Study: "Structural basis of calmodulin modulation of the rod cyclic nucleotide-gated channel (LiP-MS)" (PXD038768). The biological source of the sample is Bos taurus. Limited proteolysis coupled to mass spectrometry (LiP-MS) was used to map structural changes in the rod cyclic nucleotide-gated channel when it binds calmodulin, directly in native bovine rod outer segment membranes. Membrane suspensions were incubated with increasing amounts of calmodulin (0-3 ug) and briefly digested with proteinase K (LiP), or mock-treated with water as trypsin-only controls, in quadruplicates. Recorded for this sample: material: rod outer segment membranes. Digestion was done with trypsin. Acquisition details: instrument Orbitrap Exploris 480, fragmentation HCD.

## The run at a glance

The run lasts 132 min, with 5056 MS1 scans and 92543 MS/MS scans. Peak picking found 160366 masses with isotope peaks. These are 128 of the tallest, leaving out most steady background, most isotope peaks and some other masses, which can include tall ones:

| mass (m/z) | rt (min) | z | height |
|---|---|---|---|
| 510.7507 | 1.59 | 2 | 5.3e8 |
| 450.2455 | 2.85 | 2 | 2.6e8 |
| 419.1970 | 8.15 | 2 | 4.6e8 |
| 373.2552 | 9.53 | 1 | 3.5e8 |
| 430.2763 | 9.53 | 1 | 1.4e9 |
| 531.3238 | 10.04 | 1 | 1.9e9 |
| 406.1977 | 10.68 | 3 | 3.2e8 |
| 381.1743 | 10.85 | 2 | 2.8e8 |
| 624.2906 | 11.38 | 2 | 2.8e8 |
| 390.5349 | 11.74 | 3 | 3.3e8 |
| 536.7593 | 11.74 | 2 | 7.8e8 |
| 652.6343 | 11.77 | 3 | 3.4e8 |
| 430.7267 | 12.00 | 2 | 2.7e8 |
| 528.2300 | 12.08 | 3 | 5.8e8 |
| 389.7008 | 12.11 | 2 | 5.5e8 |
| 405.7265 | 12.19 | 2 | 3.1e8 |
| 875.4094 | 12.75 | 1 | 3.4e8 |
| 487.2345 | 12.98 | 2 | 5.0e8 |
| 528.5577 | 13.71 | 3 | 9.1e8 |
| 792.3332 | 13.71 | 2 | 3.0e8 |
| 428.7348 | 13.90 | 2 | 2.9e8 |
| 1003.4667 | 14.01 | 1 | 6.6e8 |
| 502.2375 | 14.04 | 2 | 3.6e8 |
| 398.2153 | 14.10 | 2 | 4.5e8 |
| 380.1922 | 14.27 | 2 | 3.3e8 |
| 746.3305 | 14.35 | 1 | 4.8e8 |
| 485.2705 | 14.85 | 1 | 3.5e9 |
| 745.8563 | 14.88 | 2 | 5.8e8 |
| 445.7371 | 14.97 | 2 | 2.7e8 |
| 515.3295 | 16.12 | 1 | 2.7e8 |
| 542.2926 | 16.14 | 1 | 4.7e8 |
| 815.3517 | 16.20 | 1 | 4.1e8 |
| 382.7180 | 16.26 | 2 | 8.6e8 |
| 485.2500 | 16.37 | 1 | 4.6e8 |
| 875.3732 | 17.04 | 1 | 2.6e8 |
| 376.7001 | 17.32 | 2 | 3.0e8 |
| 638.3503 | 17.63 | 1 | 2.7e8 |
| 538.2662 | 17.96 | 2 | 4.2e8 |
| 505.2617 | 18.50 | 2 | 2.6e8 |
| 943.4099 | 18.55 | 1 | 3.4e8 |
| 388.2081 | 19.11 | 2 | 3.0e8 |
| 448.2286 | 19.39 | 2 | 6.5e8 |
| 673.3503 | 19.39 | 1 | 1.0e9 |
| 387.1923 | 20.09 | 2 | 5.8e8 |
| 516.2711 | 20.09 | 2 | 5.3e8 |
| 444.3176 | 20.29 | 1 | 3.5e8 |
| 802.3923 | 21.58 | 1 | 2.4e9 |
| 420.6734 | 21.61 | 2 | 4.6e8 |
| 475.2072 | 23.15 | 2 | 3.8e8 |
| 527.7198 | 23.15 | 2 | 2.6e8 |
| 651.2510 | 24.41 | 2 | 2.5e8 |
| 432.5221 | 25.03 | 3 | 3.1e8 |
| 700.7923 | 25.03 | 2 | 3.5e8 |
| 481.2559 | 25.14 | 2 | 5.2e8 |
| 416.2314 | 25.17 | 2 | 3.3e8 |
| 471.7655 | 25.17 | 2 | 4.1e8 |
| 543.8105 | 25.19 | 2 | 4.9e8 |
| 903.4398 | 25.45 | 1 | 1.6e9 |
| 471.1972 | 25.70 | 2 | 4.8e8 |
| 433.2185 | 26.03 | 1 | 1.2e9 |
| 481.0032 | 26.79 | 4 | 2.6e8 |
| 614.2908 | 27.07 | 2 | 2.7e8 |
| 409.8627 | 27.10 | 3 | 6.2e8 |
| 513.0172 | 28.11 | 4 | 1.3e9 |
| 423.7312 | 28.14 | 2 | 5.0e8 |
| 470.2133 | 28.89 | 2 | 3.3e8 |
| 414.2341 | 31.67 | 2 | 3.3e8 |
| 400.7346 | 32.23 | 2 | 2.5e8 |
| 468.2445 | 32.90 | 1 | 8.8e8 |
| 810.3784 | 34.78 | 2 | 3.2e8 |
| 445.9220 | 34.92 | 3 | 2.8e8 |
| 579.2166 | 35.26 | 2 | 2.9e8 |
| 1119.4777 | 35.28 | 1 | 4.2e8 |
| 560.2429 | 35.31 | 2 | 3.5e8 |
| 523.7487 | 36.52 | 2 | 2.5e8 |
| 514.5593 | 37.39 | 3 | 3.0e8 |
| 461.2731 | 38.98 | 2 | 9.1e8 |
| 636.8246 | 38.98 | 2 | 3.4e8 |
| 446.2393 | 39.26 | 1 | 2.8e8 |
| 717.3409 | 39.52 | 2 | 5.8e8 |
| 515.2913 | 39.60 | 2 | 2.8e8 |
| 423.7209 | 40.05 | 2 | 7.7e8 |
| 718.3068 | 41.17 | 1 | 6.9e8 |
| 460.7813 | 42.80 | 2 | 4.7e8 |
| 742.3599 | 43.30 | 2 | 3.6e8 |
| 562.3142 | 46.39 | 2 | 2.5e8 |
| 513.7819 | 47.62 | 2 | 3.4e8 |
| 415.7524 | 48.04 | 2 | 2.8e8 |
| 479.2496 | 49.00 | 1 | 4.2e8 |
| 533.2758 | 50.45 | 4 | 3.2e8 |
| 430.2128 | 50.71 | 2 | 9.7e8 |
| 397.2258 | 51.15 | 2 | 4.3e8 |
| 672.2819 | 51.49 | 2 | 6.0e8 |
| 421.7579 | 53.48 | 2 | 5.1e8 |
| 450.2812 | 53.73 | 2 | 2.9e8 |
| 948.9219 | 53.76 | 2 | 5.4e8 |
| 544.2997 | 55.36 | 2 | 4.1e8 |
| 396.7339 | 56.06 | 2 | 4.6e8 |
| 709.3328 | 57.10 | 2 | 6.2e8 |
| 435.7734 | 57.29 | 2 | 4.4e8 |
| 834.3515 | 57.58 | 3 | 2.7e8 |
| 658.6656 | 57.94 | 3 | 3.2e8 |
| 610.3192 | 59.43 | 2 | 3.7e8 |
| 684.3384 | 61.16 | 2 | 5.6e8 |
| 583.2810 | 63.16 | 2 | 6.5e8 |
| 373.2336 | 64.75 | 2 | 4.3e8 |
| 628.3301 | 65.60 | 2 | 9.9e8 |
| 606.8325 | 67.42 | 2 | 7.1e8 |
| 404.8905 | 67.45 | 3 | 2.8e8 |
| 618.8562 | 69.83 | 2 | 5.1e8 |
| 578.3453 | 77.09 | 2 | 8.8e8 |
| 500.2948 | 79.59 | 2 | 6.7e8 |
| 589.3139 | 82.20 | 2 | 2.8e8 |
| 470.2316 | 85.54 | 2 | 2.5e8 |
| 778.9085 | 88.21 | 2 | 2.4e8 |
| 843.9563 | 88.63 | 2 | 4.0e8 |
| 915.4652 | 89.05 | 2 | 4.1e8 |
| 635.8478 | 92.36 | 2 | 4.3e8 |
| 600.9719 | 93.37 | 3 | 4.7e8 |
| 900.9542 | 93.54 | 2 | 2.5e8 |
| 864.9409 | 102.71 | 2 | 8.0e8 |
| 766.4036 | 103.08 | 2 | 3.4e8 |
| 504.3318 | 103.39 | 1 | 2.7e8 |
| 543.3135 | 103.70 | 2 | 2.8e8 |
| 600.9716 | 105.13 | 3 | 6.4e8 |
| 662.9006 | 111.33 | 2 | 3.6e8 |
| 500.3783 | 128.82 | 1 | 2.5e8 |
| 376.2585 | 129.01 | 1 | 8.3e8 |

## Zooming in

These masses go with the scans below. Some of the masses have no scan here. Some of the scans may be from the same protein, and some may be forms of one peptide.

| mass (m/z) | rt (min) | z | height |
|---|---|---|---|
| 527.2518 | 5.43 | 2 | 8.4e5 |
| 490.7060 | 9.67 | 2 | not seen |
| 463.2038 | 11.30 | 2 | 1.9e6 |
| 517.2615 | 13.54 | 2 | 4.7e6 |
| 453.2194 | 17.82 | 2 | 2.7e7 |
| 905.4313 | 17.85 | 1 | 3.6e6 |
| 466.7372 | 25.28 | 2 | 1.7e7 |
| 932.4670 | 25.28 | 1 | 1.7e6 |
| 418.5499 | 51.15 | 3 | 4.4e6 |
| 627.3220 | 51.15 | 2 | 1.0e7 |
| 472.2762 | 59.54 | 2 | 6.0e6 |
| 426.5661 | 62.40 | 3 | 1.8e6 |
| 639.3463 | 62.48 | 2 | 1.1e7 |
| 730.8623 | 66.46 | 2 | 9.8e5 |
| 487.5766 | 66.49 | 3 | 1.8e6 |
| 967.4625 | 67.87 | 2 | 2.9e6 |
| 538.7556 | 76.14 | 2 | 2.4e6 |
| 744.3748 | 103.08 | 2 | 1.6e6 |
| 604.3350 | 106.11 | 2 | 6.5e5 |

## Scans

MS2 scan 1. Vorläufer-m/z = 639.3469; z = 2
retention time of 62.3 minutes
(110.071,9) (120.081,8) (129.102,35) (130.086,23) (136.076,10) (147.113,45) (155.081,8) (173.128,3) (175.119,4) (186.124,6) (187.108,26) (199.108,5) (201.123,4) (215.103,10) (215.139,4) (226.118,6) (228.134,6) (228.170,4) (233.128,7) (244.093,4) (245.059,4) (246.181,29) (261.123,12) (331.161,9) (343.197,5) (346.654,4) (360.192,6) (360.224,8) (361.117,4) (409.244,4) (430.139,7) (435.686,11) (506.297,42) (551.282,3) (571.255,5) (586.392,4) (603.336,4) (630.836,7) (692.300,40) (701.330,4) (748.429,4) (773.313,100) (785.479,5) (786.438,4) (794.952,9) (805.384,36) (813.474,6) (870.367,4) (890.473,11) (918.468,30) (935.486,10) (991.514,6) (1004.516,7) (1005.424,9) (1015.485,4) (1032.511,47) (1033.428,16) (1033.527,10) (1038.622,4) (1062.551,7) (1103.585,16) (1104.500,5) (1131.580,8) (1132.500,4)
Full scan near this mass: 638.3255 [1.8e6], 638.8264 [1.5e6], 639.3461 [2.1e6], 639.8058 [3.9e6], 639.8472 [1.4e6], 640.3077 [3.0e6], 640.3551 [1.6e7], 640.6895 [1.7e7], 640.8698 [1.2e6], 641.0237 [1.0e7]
Putative IDs:
1. REYQDLLNVK (confidence 0.99)
Fragment ions: y1-H2O (129.102) | y1-NH3 (130.086) | immonium Y (136.076) | y1 (147.113) | y2-H2O (228.170) | y2 (246.181) | y3-NH3 (343.197) | b5(2+) (346.654) | y3 (360.224) | y5 (586.392) | precursor-NH3(2+) (630.836) | b5 (692.300) | b6 (805.384) | a7 (890.473) | b7 (918.468) | a8 (1004.516) | b8-NH3 (1015.485) | b8 (1032.511) | a9 (1103.585) | b9 (1131.580)

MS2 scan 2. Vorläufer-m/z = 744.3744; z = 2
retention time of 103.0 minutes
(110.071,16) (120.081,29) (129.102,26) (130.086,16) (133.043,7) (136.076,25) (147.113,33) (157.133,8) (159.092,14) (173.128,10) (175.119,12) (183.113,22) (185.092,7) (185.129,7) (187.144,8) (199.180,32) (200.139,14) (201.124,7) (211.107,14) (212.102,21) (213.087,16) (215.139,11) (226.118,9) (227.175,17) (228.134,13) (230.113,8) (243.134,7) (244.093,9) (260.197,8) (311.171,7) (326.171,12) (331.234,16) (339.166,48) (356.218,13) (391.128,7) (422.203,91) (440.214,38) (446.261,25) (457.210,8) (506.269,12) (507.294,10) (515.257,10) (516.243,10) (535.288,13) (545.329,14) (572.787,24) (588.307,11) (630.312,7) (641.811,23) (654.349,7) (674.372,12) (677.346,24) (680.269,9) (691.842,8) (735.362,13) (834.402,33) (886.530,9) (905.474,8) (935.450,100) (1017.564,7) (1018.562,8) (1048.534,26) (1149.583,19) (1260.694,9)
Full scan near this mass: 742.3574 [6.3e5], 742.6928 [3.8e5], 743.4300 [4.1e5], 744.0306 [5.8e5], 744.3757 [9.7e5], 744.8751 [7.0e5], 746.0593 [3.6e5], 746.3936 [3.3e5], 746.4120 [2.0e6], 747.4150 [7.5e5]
Putative IDs:
1. [Gln->pyro-Glu]-QVQTLTC[Carbamidomethyl]EVDALK (confidence 0.99)
Fragment ions: y1-H2O (129.102) | y1-NH3 (130.086) | immonium C(cam) (133.043) | y1 (147.113) | internal AL-CO (157.133) | a2 (183.113) | internal AL (185.129) | internal TL-CO (187.144) | internal VQ-CO (200.139) | b2 (211.107) | internal QT-H2O (212.102) | internal TL (215.139) | internal VQ (228.134) | internal QT (230.113) | y2 (260.197) | a3 (311.171) | y3 (331.234) | b3 (339.166) | internal TC[Carbamidomethyl]E (391.128) | b4-H2O (422.203) | b4 (440.214) | y4 (446.261) | b5-H2O (535.288) | y5 (545.329) | y11-H2O(2+) (630.312) | b6 (654.349) | y6 (674.372) | precursor-H2O(2+) (735.362) | y7 (834.402) | y8 (935.450) | y9 (1048.534) | y10 (1149.583)

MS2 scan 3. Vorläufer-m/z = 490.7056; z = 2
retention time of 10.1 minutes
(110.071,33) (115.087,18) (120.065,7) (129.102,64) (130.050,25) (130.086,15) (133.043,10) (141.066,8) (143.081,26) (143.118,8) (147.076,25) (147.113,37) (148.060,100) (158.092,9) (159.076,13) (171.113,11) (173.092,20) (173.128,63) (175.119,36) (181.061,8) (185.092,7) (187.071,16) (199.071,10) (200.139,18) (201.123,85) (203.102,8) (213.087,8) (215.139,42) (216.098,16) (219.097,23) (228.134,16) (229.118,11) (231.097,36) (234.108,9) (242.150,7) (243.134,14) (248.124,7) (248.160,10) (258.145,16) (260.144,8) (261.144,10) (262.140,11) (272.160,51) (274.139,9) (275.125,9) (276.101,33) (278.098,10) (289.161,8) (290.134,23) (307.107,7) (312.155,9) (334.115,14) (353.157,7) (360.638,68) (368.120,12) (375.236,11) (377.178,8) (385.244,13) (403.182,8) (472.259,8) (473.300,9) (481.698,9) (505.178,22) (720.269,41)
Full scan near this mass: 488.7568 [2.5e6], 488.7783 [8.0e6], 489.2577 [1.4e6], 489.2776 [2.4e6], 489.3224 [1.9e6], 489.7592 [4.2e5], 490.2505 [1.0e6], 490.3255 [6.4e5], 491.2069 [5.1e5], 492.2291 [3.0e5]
Putative IDs:
1. SQHHDDLE (confidence 0.90)
Fragment ions: immonium H (110.071) | y1-H2O (130.050) | y1 (148.060) | b2-NH3 (199.071) | b2 (216.098) | y2-H2O (243.134) | y2 (261.144) | b3 (353.157) | b6(2+) (360.638) | internal HDD (368.120) | internal QHH (403.182) | precursor-H2O(2+) (481.698) | internal HHDD (505.178) | b6 (720.269)

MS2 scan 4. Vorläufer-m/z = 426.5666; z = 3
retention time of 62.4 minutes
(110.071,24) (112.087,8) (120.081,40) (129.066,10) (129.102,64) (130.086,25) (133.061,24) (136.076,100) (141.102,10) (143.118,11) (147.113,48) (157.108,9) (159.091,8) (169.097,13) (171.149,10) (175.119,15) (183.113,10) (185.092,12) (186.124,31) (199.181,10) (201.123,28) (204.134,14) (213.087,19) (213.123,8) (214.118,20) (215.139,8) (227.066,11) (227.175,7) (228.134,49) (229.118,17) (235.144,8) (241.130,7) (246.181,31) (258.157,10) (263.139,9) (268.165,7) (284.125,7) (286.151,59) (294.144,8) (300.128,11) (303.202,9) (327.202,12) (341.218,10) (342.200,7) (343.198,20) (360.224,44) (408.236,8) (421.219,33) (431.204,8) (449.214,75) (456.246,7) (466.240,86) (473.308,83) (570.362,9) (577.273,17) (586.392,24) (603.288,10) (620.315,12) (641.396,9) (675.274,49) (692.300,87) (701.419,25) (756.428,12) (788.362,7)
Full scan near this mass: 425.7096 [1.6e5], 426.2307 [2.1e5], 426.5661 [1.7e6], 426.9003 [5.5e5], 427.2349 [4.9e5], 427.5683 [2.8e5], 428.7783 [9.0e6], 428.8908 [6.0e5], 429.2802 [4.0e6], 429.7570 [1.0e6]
Same neutral mass as scan 1, in a different charge state and at about the same time. Shared peaks include that scan's b5, y1, y2, y3 and y5.
Putative IDs:
1. REYQDLLNVK (confidence 0.99)
Fragment ions: immonium R-NH3 (112.087) | y1-H2O (129.102) | y1-NH3 (130.086) | immonium Y (136.076) | y1 (147.113) | internal NV-CO (186.124) | internal LL-CO (199.181) | internal DL-CO (201.123) | internal NV (214.118) | internal LL (227.175) | internal LN (228.134) | internal DL (229.118) | y2 (246.181) | a2 (258.157) | b2 (286.151) | internal LNV (327.202) | internal LLN (341.218) | internal DLL (342.200) | y3-NH3 (343.198) | y3 (360.224) | a3 (421.219) | b3-H2O (431.204) | b3 (449.214) | internal DLLN (456.246) | y4 (473.308) | b4 (577.273) | y5 (586.392) | b5-NH3 (675.274) | b5 (692.300) | y6 (701.419) | b6-NH3 (788.362)

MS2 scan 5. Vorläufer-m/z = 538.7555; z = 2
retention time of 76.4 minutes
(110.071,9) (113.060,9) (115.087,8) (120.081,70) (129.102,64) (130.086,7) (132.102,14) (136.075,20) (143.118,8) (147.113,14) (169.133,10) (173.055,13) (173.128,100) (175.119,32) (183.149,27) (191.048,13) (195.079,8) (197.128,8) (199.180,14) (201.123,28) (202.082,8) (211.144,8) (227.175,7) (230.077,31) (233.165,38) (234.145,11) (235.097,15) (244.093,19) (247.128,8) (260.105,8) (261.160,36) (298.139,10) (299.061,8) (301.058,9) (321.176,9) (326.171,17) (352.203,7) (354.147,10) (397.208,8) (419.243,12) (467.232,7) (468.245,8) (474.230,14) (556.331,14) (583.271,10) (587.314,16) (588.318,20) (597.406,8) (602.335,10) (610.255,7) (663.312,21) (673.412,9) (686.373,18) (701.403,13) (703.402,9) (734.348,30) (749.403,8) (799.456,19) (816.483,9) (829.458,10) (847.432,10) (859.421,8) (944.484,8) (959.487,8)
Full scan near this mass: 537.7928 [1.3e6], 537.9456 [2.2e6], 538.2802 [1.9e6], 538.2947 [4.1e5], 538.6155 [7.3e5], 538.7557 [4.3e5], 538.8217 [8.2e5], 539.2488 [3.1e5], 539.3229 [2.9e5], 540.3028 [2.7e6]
Putative IDs:
1. DNLAEDIMR (confidence 0.90)
Fragment ions: y1 (175.119) | a2 (202.082) | b2 (230.077) | y3 (419.243) | y5 (663.312) | y6 (734.348) | y7 (847.432)

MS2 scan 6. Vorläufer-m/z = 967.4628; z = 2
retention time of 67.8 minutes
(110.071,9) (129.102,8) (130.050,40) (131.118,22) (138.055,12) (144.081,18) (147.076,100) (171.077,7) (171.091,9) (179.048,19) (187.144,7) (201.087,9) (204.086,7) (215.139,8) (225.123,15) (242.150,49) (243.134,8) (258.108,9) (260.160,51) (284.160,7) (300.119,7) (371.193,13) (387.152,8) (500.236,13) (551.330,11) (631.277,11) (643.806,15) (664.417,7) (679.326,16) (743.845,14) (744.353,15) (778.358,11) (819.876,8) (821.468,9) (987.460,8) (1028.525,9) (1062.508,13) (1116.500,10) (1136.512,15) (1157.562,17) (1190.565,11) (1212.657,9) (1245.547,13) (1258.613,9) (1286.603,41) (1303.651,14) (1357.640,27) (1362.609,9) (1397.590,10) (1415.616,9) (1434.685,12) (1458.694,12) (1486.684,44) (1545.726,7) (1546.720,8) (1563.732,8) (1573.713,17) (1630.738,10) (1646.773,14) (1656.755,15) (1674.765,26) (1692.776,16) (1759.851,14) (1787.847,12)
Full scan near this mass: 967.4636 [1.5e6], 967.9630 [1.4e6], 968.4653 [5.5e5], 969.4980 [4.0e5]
Putative IDs:
1. LQEEMLQREEAESTLQ (confidence 0.99)
Fragment ions: y1-NH3 (130.050) | y1 (147.076) | internal TL-CO (187.144) | internal EA (201.087) | internal TL (215.139) | b2-NH3 (225.123) | b2 (242.150) | y2-NH3 (243.134) | internal QE (258.108) | y2 (260.160) | b3 (371.193) | internal QEE (387.152) | b4 (500.236) | b5 (631.277) | b10(2+) (643.806) | b11(2+) (679.326) | b12(2+) (743.845) | b6 (744.353) | b13-H2O(2+) (778.358) | b8 (1028.525) | y9 (1062.508) | b9 (1157.562) | y10 (1190.565) | a10 (1258.613) | b10 (1286.603) | y11 (1303.651) | b11 (1357.640) | y12 (1434.685) | a12 (1458.694) | b12 (1486.684) | y13-H2O (1545.726) | y13-H2O M+1 (1546.720) | y13 (1563.732) | b13 (1573.713) | a14 (1646.773) | b14-H2O (1656.755) | b14 (1674.765) | y14 (1692.776) | a15 (1759.851) | b15 (1787.847)

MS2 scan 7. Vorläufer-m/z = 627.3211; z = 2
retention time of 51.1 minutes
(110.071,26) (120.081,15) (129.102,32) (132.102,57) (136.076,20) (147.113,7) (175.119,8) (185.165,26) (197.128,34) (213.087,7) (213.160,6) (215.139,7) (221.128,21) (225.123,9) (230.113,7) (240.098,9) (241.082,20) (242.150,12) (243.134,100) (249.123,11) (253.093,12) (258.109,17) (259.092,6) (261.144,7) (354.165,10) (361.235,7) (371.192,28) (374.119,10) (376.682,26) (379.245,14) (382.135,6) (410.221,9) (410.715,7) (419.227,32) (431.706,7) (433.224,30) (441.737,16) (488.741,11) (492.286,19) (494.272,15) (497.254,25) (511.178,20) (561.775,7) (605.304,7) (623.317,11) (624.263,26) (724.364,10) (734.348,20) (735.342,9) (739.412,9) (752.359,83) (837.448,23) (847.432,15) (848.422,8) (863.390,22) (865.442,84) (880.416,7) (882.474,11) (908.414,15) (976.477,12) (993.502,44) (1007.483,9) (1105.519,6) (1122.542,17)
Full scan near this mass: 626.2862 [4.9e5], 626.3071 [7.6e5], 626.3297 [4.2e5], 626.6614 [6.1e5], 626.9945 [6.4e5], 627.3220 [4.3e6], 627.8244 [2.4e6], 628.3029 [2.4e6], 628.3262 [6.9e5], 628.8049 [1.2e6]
Putative IDs:
1. KLHDEEIQEL (confidence 0.99)
Fragment ions: immonium H (110.071) | y1 (132.102) | internal QE-CO (230.113) | internal QE-H2O (240.098) | internal EE-H2O (241.082) | internal IQ (242.150) | y2-H2O (243.134) | internal HD (253.093) | internal QE (258.109) | internal EE (259.092) | y2 (261.144) | b3-H2O (361.235) | y3-H2O (371.192) | internal DEE (374.119) | b6(2+) (376.682) | b3 (379.245) | internal HDE (382.135) | b7(2+) (433.224) | b8-NH3(2+) (488.741) | b4 (494.272) | b8(2+) (497.254) | internal HDEE (511.178) | b9(2+) (561.775) | b5-H2O (605.304) | b5 (623.317) | a6 (724.364) | b6-H2O (734.348) | b6 (752.359) | a7 (837.448) | b7-H2O (847.432) | b7-NH3 (848.422) | b7 (865.442) | b8-NH3 (976.477) | b8 (993.502) | b9-NH3 (1105.519) | b9 (1122.542)

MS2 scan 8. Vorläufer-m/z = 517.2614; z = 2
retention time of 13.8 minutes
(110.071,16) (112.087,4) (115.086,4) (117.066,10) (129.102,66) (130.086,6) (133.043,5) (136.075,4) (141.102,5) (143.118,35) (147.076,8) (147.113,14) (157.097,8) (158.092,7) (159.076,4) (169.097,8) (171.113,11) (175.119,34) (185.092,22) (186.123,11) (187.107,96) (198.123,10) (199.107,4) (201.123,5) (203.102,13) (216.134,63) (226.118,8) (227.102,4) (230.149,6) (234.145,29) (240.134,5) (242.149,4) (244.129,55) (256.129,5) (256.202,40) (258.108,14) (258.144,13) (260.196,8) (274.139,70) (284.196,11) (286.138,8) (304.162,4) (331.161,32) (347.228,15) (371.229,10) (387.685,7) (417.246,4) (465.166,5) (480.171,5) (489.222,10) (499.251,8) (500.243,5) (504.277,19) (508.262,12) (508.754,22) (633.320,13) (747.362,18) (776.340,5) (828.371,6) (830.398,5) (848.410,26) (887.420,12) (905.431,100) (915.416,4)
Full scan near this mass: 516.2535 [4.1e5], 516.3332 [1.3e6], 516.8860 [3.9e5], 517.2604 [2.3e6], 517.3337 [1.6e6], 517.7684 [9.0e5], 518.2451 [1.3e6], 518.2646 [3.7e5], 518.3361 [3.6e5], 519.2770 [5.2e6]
Putative IDs:
1. KGTNESLER (confidence 0.90)
Fragment ions: immonium R-NH3 (112.087) | y1-NH3 (158.092) | b2-NH3 (169.097) | y1 (175.119) | b2 (186.123) | y4-NH3(2+) (244.129) | y2 (304.162) | y3 (417.246) | y4 (504.277) | precursor-H2O(2+) (508.262) | precursor-NH3(2+) (508.754) | y5 (633.320) | y6 (747.362) | y7-H2O (830.398) | y7 (848.410) | y8-H2O (887.420) | y8 (905.431)

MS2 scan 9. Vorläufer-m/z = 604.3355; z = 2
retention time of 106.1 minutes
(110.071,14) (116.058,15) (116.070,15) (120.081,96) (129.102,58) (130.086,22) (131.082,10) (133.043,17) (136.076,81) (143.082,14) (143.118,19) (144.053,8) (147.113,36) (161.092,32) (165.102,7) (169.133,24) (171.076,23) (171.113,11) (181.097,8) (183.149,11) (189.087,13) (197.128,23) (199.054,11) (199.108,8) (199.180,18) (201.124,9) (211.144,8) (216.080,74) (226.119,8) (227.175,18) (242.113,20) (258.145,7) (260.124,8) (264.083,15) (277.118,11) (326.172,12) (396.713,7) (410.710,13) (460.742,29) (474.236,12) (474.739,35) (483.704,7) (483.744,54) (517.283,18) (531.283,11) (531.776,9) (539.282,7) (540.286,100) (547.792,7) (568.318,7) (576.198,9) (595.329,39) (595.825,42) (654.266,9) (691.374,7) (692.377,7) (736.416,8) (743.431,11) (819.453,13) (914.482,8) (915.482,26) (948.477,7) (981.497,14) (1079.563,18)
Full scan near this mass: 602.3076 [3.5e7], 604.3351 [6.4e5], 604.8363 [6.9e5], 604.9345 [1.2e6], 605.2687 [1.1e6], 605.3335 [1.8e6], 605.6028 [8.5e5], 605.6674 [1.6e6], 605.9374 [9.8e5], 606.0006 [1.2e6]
Putative IDs:
1. ILLAELEQLK with a calcium ion in place of two protons (+37.947 Da); the site is not settled (confidence 0.60)
2. anything else (confidence 0.40)
Fragment ions: y1-H2O (129.102) | y1-NH3 (130.086) | y1 (147.113) | a2 (199.180) | b2 (227.175) | y9-NH3(2+) (539.282) | y9(2+) (547.792) | precursor-H2O(2+) (595.329) | precursor-NH3(2+) (595.825) | b6 (691.374) | b8 (948.477) | y8 (981.497)

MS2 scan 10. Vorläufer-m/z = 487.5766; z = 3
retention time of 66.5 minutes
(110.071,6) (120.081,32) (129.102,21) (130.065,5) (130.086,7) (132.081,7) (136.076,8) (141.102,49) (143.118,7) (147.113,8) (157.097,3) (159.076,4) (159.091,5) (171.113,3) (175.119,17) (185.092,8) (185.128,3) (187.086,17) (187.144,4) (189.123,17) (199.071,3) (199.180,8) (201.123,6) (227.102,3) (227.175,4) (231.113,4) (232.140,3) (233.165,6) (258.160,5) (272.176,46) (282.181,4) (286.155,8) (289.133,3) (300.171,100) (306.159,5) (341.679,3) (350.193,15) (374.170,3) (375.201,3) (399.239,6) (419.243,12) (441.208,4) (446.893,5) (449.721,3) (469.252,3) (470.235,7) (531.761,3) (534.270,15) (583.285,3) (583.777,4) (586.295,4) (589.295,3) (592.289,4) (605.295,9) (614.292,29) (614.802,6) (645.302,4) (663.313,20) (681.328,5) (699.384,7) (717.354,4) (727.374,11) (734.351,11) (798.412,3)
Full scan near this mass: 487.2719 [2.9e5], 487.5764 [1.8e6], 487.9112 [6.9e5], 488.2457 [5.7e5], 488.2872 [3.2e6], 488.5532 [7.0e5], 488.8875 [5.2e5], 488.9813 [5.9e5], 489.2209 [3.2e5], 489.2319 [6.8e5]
Relative to scan 5, the neutral mass is about 384.21 Da heavier. Shared peaks include that scan's y1, y3, y5 and y6. Moved by the same mass: scan 5's b2 to 614.292 (b5 here).
Putative IDs:
1. VERDNLAEDIMR (confidence 0.99)
Fragment ions: y1 (175.119) | a2 (201.123) | y2-NH3 (289.133) | y2 (306.159) | y3 (419.243) | y4 (534.270) | a5 (586.295) | b5 (614.292) | y5-H2O (645.302) | y5 (663.313) | y11(2+) (681.328) | b6 (727.374) | y6 (734.351) | b7 (798.412)

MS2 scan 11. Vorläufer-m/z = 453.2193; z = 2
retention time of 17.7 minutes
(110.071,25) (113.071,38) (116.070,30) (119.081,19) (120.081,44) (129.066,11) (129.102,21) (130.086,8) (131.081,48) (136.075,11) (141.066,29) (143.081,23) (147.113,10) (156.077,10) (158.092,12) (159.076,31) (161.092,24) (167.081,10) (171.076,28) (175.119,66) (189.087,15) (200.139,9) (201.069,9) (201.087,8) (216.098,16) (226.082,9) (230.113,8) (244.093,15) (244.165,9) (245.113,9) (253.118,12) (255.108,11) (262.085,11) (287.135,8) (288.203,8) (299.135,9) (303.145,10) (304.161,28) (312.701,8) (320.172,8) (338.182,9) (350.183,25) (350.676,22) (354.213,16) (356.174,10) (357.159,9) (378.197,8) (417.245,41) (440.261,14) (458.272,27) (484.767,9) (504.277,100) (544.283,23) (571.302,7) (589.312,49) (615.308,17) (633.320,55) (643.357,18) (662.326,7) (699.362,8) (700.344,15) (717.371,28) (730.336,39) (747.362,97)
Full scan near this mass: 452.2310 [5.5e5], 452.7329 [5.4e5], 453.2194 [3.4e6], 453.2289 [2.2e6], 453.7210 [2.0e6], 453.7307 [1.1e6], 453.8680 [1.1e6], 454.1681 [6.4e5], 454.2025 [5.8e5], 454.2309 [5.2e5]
Compared with scan 8, the neutral mass is about 128.08 Da lighter. The peaks in common include scan 8's y1, y2, y3, y4, y5 and y6.
Putative IDs:
1. GTNESLER (confidence 0.99)
Fragment ions: a2 (131.081) | b2-H2O (141.066) | y1-NH3 (158.092) | b2 (159.076) | y1 (175.119) | internal TN (216.098) | internal NE-H2O (226.082) | internal NE (244.093) | b3-H2O (255.108) | y2-NH3 (287.135) | y2 (304.161) | y3 (417.245) | y4 (504.277) | y5-H2O (615.308) | y5 (633.320) | y6-NH3 (730.336) | y6 (747.362)

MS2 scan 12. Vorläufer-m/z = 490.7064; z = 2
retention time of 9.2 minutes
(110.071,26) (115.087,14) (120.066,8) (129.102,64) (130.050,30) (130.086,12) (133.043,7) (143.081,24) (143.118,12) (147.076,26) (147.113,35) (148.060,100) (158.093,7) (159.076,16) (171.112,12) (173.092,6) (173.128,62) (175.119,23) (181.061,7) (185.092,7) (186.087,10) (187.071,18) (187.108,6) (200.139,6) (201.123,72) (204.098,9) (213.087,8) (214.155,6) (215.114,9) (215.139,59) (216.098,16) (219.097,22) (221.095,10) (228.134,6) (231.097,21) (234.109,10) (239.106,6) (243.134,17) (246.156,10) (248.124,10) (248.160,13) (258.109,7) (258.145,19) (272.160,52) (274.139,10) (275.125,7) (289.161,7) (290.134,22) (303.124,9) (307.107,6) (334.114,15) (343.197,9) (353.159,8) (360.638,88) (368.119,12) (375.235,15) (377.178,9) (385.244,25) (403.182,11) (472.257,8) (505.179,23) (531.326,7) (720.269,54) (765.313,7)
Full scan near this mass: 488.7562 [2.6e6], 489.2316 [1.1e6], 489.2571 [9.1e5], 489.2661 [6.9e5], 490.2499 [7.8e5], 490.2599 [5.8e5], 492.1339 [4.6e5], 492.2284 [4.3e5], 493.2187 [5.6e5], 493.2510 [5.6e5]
The same precursor as scan 3. The peaks in common include scan 3's b2, b3, b6, b6(2+) and y1.
Putative IDs:
1. SQHHDDLE (confidence 0.95)
Fragment ions: immonium H (110.071) | y1-H2O (130.050) | y1 (148.060) | b2 (216.098) | y2-H2O (243.134) | b5(2+) (303.124) | b3 (353.159) | b6(2+) (360.638) | internal HDD (368.119) | internal QHH (403.182) | internal HHDD (505.179) | b6 (720.269) | y6 (765.313)

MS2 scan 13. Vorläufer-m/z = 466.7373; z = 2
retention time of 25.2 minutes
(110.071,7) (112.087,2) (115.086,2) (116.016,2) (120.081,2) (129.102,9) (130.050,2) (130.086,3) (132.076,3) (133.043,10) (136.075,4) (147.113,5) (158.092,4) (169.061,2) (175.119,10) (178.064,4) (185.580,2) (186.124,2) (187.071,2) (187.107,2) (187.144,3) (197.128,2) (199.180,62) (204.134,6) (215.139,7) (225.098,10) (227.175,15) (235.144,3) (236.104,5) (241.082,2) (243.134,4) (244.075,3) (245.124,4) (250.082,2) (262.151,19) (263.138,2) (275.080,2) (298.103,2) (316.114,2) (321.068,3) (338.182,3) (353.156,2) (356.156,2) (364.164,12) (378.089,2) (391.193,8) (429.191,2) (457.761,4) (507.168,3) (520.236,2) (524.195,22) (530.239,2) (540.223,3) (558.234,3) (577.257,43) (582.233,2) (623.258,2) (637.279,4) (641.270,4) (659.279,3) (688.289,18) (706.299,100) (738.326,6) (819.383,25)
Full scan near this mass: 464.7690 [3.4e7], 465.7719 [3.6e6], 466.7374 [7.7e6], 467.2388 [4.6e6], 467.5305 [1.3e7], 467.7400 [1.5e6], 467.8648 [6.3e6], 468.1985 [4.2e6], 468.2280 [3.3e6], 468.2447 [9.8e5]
Putative IDs:
1. LLEGEESR (confidence 0.99)
Fragment ions: immonium R-NH3 (112.087) | y1-NH3 (158.092) | internal EG-H2O (169.061) | y1 (175.119) | internal EG (187.071) | a2 (199.180) | internal LE-CO (215.139) | b2 (227.175) | internal LE (243.134) | y2-NH3 (245.124) | y2 (262.151) | internal EGE-H2O (298.103) | internal EGE (316.114) | y3 (391.193) | y4 (520.236) | y5 (577.257) | y6-H2O (688.289) | y6 (706.299) | y7 (819.383)

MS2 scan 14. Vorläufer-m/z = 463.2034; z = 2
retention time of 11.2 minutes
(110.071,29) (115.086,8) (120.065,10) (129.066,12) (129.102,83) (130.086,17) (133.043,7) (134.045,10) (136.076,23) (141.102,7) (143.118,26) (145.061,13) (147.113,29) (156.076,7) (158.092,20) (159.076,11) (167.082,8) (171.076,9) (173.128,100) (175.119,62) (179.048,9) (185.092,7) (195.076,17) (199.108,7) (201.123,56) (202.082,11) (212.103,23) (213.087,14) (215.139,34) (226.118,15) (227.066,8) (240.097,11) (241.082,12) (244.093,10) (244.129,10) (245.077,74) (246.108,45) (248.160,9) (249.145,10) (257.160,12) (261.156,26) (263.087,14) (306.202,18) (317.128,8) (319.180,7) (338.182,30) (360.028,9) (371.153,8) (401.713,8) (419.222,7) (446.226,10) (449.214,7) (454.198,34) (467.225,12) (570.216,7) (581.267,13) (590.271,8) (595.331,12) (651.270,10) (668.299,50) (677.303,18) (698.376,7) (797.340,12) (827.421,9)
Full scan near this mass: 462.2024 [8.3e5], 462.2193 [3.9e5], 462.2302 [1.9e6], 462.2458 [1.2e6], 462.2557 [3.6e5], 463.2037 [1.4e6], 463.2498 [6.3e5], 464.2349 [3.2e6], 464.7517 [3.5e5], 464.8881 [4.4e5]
Putative IDs:
1. QESNEYR (confidence 0.99)
Fragment ions: immonium Y (136.076) | y1-NH3 (158.092) | y1 (175.119) | b2-H2O (240.097) | b2-NH3 (241.082) | y2 (338.182) | y3-H2O (449.214) | precursor-H2O(2+) (454.198) | y3 (467.225) | b5-H2O (570.216) | y4 (581.267) | y5-NH3 (651.270) | y5 (668.299) | y6 (797.340)

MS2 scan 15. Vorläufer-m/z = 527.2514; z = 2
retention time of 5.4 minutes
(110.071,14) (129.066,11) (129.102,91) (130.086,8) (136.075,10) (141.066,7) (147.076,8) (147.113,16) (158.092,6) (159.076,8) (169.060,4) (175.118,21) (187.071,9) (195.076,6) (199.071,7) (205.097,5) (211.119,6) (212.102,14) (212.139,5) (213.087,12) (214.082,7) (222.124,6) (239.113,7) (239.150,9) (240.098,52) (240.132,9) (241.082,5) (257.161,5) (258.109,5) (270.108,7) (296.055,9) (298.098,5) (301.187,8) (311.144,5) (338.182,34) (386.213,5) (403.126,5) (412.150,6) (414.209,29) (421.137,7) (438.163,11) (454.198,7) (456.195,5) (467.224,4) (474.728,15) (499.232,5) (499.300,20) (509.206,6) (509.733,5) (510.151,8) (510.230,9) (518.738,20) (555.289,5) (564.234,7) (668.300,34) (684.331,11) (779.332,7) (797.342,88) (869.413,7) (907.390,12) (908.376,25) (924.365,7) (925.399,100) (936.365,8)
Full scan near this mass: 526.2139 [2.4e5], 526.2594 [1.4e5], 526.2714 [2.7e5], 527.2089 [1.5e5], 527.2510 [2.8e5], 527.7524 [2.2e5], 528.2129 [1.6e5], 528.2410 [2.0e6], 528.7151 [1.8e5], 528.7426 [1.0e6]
Relative to scan 14, this peptide measures about 128.10 Da heavier. The peaks in common include scan 14's y1, y2, y3, y5 and y6.
Putative IDs:
1. KQESNEYR (confidence 0.99)
Fragment ions: immonium Y (136.075) | y1-NH3 (158.092) | y1 (175.118) | b2-H2O (239.150) | internal QE-H2O (240.098) | b2-NH3 (240.132) | b2 (257.161) | internal QE (258.109) | y2 (338.182) | y7-H2O(2+) (454.198) | y3 (467.224) | precursor-NH3(2+) (518.738) | y5 (668.300) | y6-H2O (779.332) | y6 (797.342) | y7-H2O (907.390) | y7-NH3 (908.376) | y7 (925.399)

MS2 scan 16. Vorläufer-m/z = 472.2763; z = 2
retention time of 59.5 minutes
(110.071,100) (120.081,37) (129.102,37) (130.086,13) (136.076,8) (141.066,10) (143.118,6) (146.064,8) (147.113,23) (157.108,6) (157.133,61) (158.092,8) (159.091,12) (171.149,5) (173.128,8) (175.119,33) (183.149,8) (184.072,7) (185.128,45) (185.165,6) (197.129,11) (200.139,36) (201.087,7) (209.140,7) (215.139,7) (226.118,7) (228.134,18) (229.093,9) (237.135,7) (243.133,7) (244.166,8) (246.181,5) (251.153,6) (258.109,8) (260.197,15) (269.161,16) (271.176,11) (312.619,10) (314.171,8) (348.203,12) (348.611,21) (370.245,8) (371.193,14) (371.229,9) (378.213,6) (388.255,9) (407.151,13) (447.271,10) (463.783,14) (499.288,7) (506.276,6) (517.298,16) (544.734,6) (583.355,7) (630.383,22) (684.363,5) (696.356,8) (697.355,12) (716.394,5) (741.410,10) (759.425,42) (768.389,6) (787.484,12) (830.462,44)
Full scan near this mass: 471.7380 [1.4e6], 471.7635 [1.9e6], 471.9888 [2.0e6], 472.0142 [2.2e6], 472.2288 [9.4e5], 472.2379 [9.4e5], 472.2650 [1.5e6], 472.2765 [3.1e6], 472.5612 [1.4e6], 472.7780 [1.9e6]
Putative IDs:
1. LAELEQLK (confidence 0.99)
Fragment ions: y1-H2O (129.102) | y1-NH3 (130.086) | y1 (147.113) | a2 (157.133) | b2 (185.128) | y2 (260.197) | b3 (314.171) | y3-H2O (370.245) | internal LEQ (371.193) | y3-NH3 (371.229) | y3 (388.255) | y4-H2O (499.288) | y4 (517.298) | y5 (630.383) | y6-H2O (741.410) | y6 (759.425) | y7 (830.462)

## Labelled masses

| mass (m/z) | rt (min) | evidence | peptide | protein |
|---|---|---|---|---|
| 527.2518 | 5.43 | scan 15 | KQESNEYR | VIM |
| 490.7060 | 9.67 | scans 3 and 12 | SQHHDDLE | VIM |
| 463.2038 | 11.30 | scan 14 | QESNEYR | VIM |
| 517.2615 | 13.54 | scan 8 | KGTNESLER | VIM |
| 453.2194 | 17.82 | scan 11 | GTNESLER | VIM (or a close relative) |
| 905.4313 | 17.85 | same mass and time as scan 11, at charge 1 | GTNESLER | VIM (or a close relative) |
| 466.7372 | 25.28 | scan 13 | LLEGEESR | VIM (or a close relative) |
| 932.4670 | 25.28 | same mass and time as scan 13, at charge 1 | LLEGEESR | VIM (or a close relative) |
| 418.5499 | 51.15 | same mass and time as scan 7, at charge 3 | KLHDEEIQEL | VIM |
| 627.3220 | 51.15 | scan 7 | KLHDEEIQEL | VIM |
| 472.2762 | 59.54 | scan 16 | LAELEQLK | VIM |
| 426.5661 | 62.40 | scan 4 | REYQDLLNVK | VIM (or a close relative) |
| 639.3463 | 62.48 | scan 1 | REYQDLLNVK | VIM (or a close relative) |
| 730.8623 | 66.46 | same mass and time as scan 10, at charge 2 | VERDNLAEDIMR | VIM |
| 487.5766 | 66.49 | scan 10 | VERDNLAEDIMR | VIM |
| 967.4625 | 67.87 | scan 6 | LQEEMLQREEAESTLQ | VIM |
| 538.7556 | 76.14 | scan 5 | DNLAEDIMR | VIM |
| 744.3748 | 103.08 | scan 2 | [Gln->pyro-Glu]-QVQTLTC[Carbamidomethyl]EVDALK | VIM |
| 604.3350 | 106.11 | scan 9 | ILLAELEQLK with a calcium ion in place of two protons (+37.947 Da); the site is not settled (uncertain) | VIM, if the peptide is right |

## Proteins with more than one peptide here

- Scans 1, 2, 3, 4, 5, 6, 7, 8, 10, 11, 12, 13, 14, 15 and 16: 13 peptides of Vimentin (VIM, P48616). These scans cover residues 132-139, 173-184, 189-204, 236-245, 313-320, 322-342, 381-390, 403-410 and 459-466 of its 466 residues. 3 of the peptides could also come from a close relative. Scan 9 may belong here too.